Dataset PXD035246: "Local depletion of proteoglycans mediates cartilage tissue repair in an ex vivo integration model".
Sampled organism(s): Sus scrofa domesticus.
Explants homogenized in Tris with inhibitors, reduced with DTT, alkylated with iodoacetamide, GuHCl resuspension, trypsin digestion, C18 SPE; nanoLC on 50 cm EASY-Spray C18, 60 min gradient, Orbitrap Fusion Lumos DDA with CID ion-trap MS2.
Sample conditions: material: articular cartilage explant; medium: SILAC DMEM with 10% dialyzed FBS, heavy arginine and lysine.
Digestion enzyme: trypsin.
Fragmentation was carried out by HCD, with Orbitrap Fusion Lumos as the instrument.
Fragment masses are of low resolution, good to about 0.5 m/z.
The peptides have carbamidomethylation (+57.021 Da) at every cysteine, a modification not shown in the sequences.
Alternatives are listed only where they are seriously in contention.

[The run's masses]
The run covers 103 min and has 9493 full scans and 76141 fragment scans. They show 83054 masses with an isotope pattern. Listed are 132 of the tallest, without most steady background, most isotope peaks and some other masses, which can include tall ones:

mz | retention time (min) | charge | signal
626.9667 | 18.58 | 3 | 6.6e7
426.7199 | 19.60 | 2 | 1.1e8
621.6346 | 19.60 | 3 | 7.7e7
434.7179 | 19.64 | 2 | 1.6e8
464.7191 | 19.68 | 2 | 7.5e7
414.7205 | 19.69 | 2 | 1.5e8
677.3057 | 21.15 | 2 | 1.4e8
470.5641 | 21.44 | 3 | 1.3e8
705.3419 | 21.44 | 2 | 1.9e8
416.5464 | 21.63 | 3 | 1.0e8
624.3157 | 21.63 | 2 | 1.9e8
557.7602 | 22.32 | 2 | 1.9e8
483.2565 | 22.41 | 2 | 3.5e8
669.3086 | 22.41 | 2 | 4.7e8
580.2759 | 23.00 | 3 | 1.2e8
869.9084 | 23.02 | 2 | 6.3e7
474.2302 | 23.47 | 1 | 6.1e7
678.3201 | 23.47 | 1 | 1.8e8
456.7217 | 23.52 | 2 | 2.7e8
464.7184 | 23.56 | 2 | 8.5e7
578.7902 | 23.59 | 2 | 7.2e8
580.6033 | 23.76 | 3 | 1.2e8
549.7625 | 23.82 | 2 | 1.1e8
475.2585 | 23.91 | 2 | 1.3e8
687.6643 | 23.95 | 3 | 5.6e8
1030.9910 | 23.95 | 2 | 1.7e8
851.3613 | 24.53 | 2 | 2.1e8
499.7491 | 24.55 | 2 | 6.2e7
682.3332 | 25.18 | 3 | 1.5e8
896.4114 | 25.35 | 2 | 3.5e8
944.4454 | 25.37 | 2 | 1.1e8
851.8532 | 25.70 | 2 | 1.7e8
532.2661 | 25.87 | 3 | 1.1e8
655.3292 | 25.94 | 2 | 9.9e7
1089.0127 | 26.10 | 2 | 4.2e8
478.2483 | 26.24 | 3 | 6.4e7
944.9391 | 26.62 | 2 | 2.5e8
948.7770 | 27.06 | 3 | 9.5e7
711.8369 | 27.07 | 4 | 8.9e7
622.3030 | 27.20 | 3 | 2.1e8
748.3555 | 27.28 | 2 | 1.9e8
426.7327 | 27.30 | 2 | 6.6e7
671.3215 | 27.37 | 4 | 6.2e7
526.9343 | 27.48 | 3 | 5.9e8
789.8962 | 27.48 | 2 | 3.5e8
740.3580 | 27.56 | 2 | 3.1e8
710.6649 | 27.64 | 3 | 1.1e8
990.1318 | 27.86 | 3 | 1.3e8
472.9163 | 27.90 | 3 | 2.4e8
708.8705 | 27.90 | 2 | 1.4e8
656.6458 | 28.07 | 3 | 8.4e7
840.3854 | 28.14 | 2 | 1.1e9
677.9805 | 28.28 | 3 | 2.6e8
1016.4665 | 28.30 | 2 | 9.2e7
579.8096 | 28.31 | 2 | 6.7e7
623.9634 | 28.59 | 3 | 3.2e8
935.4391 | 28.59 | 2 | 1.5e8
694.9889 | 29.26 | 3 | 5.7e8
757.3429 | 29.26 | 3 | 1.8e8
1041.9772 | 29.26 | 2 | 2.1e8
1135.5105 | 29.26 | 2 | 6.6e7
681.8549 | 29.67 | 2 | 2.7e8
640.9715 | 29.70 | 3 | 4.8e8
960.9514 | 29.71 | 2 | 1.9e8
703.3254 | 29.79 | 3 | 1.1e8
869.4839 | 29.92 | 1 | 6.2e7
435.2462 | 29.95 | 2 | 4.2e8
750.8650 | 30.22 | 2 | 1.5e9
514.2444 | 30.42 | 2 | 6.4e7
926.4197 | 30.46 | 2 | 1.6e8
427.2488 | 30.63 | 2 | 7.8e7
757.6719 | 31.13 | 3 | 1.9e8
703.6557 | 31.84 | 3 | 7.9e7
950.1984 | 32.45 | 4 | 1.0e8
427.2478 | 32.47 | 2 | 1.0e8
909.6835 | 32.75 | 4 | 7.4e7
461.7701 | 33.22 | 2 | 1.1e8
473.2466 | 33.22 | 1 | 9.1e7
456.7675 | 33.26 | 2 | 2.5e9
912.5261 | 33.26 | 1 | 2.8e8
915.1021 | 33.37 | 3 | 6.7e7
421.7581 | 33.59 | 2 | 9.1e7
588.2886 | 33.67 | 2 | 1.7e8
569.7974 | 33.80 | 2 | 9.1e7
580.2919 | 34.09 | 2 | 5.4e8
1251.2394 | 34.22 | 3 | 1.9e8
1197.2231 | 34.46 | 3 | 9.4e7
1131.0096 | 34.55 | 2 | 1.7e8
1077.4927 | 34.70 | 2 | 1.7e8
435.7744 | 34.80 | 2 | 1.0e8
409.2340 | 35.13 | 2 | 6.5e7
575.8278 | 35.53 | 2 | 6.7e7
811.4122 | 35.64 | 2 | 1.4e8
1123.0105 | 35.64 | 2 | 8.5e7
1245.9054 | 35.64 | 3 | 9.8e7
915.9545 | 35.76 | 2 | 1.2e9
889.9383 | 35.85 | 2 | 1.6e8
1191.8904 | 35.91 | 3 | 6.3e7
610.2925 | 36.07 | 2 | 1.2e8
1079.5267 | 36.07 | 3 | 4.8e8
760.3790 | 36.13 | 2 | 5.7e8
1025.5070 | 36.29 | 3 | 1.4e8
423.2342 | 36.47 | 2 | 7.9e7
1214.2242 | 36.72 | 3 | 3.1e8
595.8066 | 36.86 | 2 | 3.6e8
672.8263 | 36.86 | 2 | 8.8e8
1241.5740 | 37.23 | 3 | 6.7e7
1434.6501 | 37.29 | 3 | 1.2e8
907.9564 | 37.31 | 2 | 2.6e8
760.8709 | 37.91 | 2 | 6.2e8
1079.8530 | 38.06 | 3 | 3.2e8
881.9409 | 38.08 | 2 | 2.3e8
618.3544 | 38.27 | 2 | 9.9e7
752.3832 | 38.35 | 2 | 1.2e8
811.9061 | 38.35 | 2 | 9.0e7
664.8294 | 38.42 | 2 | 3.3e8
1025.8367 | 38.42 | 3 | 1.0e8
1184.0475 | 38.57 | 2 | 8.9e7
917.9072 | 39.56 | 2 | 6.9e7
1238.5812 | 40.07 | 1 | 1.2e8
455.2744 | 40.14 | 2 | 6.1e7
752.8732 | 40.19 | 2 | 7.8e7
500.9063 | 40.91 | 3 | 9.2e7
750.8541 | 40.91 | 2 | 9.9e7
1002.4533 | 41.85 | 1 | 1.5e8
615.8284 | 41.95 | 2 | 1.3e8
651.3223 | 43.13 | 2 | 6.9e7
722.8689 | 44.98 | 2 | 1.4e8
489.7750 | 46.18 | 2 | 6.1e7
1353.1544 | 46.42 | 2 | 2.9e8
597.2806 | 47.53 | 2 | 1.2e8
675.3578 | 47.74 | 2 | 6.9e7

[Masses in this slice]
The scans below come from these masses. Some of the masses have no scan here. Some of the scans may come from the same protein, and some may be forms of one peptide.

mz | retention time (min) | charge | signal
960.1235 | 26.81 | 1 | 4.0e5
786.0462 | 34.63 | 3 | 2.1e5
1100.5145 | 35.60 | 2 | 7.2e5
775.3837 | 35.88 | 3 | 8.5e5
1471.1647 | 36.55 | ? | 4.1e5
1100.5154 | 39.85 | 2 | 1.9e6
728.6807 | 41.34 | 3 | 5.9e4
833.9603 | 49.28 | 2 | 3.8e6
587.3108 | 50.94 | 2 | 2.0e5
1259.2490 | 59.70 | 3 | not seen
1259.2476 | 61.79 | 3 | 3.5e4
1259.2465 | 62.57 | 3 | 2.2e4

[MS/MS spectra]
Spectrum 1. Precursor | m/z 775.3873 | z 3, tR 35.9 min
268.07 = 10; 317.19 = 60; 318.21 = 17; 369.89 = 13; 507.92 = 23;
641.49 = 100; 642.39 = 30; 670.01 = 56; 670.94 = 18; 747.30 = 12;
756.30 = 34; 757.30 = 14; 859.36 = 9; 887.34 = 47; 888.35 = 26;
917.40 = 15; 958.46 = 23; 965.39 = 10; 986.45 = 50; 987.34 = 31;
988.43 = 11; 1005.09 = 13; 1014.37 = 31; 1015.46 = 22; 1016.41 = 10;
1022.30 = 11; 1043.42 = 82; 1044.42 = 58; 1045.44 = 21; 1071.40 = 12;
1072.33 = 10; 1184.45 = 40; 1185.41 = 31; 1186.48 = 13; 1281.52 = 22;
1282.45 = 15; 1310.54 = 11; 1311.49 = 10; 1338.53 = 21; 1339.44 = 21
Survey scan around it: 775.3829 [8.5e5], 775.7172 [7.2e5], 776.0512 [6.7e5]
Annotated peaks: 317.19 = y3, 747.30 = y7, 917.40 = y9, 1014.37 = y10, 507.92 = y10++, 1071.40 = y11, 1184.45 = y12, 1281.52 = y13, 641.49 = y13++, 1338.53 = y14, 670.01 = y14++, 756.30 = b8, 887.34 = b9, 986.45 = b10, 1043.42 = b11, 1310.54 = b14, 268.07 = b2-H2O, 859.36 = a9, 958.46 = a10, 757.30 = b8 13C, 888.35 = b9 13C, 987.34 = b10 13C, 1044.42 = b11 13C, 1072.33 = y11 13C, 1185.41 = y12 13C, 1282.45 = y13 13C, 1311.49 = b14 13C, 1339.44 = y14 13C
Peptide candidates: {"REALGATGMVGPP(ox)GPP(ox)GPP(ox)GYP(ox)GK": "35%", "anything else": "65%"}
Source protein: Collagen type IX alpha 2 chain (COL9A2, A0A4X1VU67), if the peptide is right

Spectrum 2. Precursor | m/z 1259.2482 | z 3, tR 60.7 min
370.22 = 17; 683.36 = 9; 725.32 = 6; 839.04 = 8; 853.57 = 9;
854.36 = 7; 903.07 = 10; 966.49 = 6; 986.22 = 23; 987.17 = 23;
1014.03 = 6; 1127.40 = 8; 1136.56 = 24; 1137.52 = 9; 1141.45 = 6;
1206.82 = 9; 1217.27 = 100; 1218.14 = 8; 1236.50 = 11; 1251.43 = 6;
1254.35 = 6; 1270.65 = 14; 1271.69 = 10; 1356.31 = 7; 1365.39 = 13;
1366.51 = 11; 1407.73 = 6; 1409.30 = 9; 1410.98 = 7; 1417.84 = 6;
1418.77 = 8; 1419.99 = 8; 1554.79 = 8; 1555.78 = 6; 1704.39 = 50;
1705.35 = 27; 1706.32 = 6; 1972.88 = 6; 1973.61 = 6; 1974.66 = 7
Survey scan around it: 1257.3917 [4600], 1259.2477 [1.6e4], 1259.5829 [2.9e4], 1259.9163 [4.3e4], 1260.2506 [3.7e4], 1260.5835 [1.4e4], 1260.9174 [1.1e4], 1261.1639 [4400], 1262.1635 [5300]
Annotated peaks: 725.32 = y7, 853.57 = y9, 966.49 = y10, 1365.39 = y14, 683.36 = y14++, 986.22 = y19++, 1270.65 = y25++, 1136.56 = y34+++, 370.22 = b5, 1236.50 = b14, 903.07 = b20++, 1141.45 = b24++, 1254.35 = b26++, 1251.43 = y13-NH3, 1366.51 = y14 13C
Peptide candidates: {"GAP(ox)GAP(ox)GEAGRP(ox)GLP(ox)GPMGLP(ox)GFCEPAACLGASAYASAR": "35%", "anything else": "65%"}
Source protein: Collagen type IX alpha 2 chain (COL9A2, A0A4X1VU67), if the peptide is right

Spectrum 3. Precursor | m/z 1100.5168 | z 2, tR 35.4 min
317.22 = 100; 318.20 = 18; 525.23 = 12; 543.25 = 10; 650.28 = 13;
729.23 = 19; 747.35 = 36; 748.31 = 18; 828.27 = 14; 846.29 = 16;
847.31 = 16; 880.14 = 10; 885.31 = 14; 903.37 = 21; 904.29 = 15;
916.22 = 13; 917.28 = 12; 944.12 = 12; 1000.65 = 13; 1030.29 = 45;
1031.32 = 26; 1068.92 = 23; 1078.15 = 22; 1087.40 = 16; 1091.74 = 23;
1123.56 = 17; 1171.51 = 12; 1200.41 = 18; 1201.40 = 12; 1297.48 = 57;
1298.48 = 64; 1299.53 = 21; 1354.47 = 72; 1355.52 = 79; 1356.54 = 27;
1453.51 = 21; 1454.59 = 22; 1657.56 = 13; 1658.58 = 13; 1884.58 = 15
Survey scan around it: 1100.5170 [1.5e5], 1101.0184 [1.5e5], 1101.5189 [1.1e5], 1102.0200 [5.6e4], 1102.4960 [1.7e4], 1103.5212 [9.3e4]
Annotated peaks: 317.22 = y3, 650.28 = y6, 1030.29 = y10, 1087.40 = y11, 1200.41 = y12, 1297.48 = y13, 1354.47 = y14, 1657.56 = y17, 880.14 = y18++, 944.12 = y20++, 543.25 = b6, 846.29 = b9, 903.37 = b10, 525.23 = b6-H2O, 828.27 = b9-H2O, 885.31 = b10-H2O, 729.23 = b8-H2O or y7-H2O, 747.35 = y7 or b8, 1000.65 = y21++ or b11, 1453.51 = y15 or b16, 1091.74 = parent-H2O++, 904.29 = b10 13C, 1031.32 = y10 13C, 1201.40 = y12 13C, 1658.58 = y17 13C
Peptide candidates: {"EALGATGM(ox)VGPP(ox)GP(ox)P(ox)GPP(ox)GYP(ox)GK": "65%", "EALGATGM(ox)VGPP(ox)GPP(ox)GP(ox)P(ox)GYP(ox)GK": "5%", "anything else": "30%"}
Same sequence; the site is what is uncertain.
Source protein: Collagen type IX alpha 2 chain (COL9A2, A0A4X1VU67), if the peptide is right

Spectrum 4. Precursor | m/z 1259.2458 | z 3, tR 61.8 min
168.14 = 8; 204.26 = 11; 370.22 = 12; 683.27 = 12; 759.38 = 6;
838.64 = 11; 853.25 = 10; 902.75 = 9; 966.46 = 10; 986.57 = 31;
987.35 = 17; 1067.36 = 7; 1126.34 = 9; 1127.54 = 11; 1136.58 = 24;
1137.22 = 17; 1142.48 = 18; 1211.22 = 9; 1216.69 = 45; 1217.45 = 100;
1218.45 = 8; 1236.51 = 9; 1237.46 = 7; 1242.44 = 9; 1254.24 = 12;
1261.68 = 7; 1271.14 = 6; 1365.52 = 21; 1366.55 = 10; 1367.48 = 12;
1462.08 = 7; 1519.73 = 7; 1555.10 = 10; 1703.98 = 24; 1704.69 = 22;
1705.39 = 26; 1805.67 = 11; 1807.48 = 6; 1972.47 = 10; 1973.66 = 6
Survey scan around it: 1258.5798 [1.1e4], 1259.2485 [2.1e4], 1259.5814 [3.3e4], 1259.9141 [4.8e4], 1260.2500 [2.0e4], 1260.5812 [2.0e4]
Annotated peaks: 853.25 = y9, 966.46 = y10, 1126.34 = y11, 1365.52 = y14, 683.27 = y14++, 986.57 = y19++, 1137.22 = y22++, 1703.98 = y34++, 1216.69 = y37+++, 370.22 = b5, 1236.51 = b14, 902.75 = b20++, 1462.08 = b30++, 1261.68 = y25-H2O++, 1237.46 = b14 13C, 1366.55 = y14 13C
Peptide candidates: {"GAP(ox)GAP(ox)GEAGRP(ox)GLP(ox)GPMGLP(ox)GFCEPAACLGASAYASAR": "30%", "anything else": "70%"}
Source protein: Collagen type IX alpha 2 chain (COL9A2, A0A4X1VU67), if the peptide is right

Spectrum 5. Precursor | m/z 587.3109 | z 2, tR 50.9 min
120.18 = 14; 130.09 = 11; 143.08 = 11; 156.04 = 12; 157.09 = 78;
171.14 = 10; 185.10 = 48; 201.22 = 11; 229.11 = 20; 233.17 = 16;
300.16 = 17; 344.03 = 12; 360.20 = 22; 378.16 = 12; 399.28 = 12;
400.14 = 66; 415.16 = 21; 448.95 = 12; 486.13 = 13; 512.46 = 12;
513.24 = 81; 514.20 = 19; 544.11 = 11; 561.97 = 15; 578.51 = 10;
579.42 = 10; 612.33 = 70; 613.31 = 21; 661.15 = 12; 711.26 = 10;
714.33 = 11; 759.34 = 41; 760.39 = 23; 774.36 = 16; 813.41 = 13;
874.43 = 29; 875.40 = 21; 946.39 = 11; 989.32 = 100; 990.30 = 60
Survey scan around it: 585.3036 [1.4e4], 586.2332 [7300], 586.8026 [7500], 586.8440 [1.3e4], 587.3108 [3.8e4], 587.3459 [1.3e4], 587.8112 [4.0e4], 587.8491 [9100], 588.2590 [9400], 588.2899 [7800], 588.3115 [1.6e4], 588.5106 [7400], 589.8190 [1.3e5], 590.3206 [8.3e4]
Annotated peaks: 400.14 = y4, 513.24 = y5, 612.33 = y6, 759.34 = y7, 874.43 = y8, 989.32 = y9, 300.16 = b3, 415.16 = b4, 661.15 = b6, 774.36 = b7, 544.11 = b5-H2O, 813.41 = b8-H2O, 157.09 = a2, 185.10 = y1 or b2, 578.51 = parent-H2O++, 120.18 = Imm-F, 514.20 = y5 13C, 613.31 = y6 13C, 760.39 = y7 13C, 875.40 = y8 13C, 990.30 = y9 13C
Peptide candidates: {"ALDDFVLGSAR(+10)": "99%"}
Source protein: PRA1 family protein (PRAF2, A0A4X1T6F4)

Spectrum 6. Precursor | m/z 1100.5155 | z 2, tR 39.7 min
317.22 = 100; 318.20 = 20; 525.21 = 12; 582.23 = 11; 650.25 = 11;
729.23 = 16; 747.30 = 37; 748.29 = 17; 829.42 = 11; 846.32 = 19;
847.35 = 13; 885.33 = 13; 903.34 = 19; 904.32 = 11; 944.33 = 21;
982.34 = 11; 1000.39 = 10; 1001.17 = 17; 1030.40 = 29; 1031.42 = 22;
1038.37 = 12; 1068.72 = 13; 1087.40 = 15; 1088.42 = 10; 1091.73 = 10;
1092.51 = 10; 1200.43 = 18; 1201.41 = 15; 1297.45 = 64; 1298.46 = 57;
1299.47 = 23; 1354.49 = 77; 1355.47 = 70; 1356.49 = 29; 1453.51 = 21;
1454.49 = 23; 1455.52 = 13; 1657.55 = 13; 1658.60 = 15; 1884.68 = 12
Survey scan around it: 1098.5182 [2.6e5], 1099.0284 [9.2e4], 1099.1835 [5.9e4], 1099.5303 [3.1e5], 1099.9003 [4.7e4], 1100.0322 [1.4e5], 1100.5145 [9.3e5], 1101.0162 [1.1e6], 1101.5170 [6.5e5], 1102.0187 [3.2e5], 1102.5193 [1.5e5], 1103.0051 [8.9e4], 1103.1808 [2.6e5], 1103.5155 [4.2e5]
Annotated peaks: 317.22 = y3, 650.25 = y6, 747.30 = y7, 1030.40 = y10, 1087.40 = y11, 1200.43 = y12, 1297.45 = y13, 1354.49 = y14, 1657.55 = y17, 829.42 = y17++, 944.33 = y20++, 846.32 = b9, 903.34 = b10, 1000.39 = b11, 525.21 = b6-H2O, 582.23 = b7-H2O, 885.33 = b10-H2O, 982.34 = b11-H2O, 729.23 = b8-H2O or y7-H2O, 1453.51 = b16 or y15, 1091.73 = parent-H2O++, 748.29 = y7 13C, 904.32 = b10 13C, 1031.42 = y10 13C, 1088.42 = y11 13C, 1201.41 = y12 13C, 1298.46 = y13 13C, 1355.47 = y14 13C, 1658.60 = y17 13C
Peptide candidates: {"EALGATGM(ox)VGPP(ox)GP(ox)P(ox)GPP(ox)GYP(ox)GK": "55%", "EALGATGM(ox)VGPP(ox)GPP(ox)GP(ox)P(ox)GYP(ox)GK": "20%", "anything else": "25%"}
Same sequence; the site is what is uncertain.
Source protein: Collagen type IX alpha 2 chain (COL9A2, A0A4X1VU67), if the peptide is right

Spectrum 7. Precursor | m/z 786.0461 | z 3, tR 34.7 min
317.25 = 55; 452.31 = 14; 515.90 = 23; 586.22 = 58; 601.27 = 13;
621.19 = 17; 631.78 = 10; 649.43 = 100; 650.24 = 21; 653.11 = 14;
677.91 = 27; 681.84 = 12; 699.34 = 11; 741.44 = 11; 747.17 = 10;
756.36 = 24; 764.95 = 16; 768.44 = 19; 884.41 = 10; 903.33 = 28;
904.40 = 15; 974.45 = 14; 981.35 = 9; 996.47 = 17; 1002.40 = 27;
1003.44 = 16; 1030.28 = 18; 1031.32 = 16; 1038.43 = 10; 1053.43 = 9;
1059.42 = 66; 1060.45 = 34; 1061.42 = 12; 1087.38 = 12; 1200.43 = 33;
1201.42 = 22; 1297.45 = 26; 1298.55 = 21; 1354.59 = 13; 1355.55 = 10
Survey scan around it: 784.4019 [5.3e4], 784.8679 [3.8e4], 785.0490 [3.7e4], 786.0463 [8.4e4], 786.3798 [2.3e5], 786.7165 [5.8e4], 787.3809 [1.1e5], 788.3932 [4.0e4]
Annotated peaks: 317.25 = y3, 650.24 = y6, 747.17 = y7, 1030.28 = y10, 515.90 = y10++, 1087.38 = y11, 1200.43 = y12, 601.27 = y12++, 1297.45 = y13, 649.43 = y13++, 1354.59 = y14, 677.91 = y14++, 699.34 = b7, 756.36 = b8, 903.33 = b9, 452.31 = b9++, 1002.40 = b10, 1059.42 = b11, 974.45 = a10, 904.40 = b9 13C, 1003.44 = b10 13C, 1060.45 = b11 13C, 1201.42 = y12 13C, 1298.55 = y13 13C, 1355.55 = y14 13C
Peptide candidates: {"REALGATGM(ox)VGPP(ox)GP(ox)P(ox)GPP(ox)GYP(ox)GK": "30%", "REALGATGM(ox)VGPP(ox)GPP(ox)GP(ox)P(ox)GYP(ox)GK": "5%", "anything else": "65%"}
Same sequence; the site is what is uncertain.
Source protein: Collagen type IX alpha 2 chain (COL9A2, A0A4X1VU67), if the peptide is right

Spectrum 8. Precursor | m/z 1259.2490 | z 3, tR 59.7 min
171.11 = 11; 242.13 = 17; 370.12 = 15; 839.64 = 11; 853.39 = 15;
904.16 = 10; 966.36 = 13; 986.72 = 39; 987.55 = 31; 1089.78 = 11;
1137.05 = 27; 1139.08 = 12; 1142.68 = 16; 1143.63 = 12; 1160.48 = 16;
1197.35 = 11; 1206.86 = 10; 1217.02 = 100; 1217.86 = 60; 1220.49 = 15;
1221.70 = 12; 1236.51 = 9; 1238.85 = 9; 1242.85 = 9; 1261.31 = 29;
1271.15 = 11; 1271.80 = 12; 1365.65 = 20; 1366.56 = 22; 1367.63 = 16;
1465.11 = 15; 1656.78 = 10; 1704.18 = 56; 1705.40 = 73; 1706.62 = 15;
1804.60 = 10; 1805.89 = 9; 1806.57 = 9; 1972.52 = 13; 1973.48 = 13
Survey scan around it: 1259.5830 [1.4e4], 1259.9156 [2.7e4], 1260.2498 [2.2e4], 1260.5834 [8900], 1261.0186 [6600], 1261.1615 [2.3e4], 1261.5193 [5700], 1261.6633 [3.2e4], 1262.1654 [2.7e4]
Annotated peaks: none
Peptide candidates: no confident match

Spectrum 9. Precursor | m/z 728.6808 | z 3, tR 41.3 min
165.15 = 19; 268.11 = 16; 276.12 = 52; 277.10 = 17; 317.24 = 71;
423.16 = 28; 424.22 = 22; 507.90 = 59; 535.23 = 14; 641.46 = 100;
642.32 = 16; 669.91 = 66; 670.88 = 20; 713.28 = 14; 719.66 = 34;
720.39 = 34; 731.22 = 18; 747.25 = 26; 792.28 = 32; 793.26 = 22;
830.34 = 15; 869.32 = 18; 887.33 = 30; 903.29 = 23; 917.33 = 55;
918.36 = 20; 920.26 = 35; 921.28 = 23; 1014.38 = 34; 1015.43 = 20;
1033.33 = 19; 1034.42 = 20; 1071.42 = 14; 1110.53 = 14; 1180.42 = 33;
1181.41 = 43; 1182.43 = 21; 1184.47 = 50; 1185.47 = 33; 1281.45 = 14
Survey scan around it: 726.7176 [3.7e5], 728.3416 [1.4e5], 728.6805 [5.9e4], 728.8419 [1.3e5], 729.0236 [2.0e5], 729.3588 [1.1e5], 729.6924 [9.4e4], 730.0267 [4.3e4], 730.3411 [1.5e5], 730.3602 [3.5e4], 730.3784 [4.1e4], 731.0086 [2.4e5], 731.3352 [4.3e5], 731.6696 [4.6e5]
Annotated peaks: 317.24 = y3, 917.33 = y9, 1014.38 = y10, 507.90 = y10++, 1071.42 = y11, 1184.47 = y12, 1281.45 = y13, 641.46 = y13++, 669.91 = y14++, 903.29 = b10, 719.66 = y15++ or b16++, 747.25 = y7 or b8, 918.36 = y9 13C, 1015.43 = y10 13C, 1185.47 = y12 13C
Peptide candidates: {"EALGATGM(ox)VGPP(ox)GPP(ox)GPP(ox)GYP(ox)GK": "20%", "EALGATGMVGP(ox)P(ox)GPP(ox)GPP(ox)GYP(ox)GK": "15%", "anything else": "65%"}
Same sequence; the site is what is uncertain.
Source protein: Collagen type IX alpha 2 chain (COL9A2, A0A4X1VU67), if the peptide is right

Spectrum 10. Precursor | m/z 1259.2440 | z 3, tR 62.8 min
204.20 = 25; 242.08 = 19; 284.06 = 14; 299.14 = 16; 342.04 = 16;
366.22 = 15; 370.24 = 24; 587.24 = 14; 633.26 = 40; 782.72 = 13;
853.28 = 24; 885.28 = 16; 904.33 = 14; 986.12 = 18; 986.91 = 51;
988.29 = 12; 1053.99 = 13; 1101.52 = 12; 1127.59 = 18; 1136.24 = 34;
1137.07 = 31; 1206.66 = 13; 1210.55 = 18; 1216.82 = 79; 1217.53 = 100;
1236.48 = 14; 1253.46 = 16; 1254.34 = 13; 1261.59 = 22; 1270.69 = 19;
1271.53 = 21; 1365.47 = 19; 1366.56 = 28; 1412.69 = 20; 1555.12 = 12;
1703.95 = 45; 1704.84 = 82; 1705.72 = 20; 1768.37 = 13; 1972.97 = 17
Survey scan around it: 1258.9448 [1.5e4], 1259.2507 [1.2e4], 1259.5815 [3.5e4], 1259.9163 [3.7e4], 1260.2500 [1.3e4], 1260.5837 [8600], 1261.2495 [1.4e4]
Annotated peaks: 284.06 = y5++, 853.28 = y9, 1365.47 = y14, 986.91 = y19++, 1270.69 = y25++, 1703.95 = y34++, 1136.24 = y34+++, 1216.82 = y37+++, 242.08 = b3, 299.14 = b4, 370.24 = b5, 1236.48 = b14, 1261.59 = y25-H2O++, 342.04 = a5, 1253.46 = parent-H2O+++
Peptide candidates: {"GAP(ox)GAP(ox)GEAGRP(ox)GLP(ox)GPMGLP(ox)GFCEPAACLGASAYASAR": "30%", "anything else": "70%"}
Source protein: Collagen type IX alpha 2 chain (COL9A2, A0A4X1VU67), if the peptide is right

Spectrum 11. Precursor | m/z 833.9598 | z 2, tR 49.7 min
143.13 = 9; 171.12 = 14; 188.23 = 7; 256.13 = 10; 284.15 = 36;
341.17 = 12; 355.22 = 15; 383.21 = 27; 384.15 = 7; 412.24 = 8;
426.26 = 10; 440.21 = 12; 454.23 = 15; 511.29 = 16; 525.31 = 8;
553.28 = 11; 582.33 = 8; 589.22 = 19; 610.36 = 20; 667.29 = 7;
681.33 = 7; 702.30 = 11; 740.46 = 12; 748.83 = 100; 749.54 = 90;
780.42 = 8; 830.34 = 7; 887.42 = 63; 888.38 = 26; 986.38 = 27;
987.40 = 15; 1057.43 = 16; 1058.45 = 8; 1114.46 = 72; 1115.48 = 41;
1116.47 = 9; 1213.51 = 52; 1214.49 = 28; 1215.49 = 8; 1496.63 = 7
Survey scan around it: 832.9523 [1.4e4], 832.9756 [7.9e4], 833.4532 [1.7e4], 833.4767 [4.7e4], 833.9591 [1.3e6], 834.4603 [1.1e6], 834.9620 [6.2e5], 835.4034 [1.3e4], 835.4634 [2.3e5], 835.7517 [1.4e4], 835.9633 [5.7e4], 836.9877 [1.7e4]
Annotated peaks: 589.22 = y6, 702.30 = y7, 830.34 = y8, 887.42 = y9, 986.38 = y10, 1057.43 = y11, 1114.46 = y12, 1213.51 = y13, 1496.63 = y16, 748.83 = y16++, 171.12 = b2, 284.15 = b3, 341.17 = b4, 454.23 = b5, 553.28 = b6, 610.36 = b7, 681.33 = b8, 780.42 = b9, 143.13 = a2, 256.13 = a3, 426.26 = a5, 525.31 = a6, 582.33 = a7, 888.38 = y9 13C, 987.40 = y10 13C, 1058.45 = y11 13C, 1115.48 = y12 13C, 1214.49 = y13 13C
Peptide candidates: {"GIP(ox)GIVGAVGQIGNTGP(ox)K": "75%", "anything else": "25%"}
Source protein: Collagen type IX alpha 2 chain (COL9A2, A0A4X1VU67), if the peptide is right

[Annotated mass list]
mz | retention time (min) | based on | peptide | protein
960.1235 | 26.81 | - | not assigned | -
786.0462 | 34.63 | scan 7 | REALGATGM(ox)VGPP(ox)GP(ox)P(ox)GPP(ox)GYP(ox)GK (only a guess) | COL9A2, if the peptide is right
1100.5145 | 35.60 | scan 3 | EALGATGM(ox)VGPP(ox)GP(ox)P(ox)GPP(ox)GYP(ox)GK (uncertain) | COL9A2, if the peptide is right
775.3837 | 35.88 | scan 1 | REALGATGMVGPP(ox)GPP(ox)GPP(ox)GYP(ox)GK (only a guess) | COL9A2, if the peptide is right
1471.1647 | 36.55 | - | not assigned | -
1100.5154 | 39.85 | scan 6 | EALGATGM(ox)VGPP(ox)GP(ox)P(ox)GPP(ox)GYP(ox)GK (uncertain) | COL9A2, if the peptide is right
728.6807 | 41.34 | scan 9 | EALGATGM(ox)VGPP(ox)GPP(ox)GPP(ox)GYP(ox)GK (only a guess) | COL9A2, if the peptide is right
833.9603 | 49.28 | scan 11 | GIP(ox)GIVGAVGQIGNTGP(ox)K (uncertain) | COL9A2, if the peptide is right
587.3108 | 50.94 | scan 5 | ALDDFVLGSAR(+10) | PRAF2
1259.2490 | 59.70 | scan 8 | not assigned | -
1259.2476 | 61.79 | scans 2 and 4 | GAP(ox)GAP(ox)GEAGRP(ox)GLP(ox)GPMGLP(ox)GFCEPAACLGASAYASAR (only a guess) | COL9A2, if the peptide is right
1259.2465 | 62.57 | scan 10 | GAP(ox)GAP(ox)GEAGRP(ox)GLP(ox)GPMGLP(ox)GFCEPAACLGASAYASAR (only a guess) | COL9A2, if the peptide is right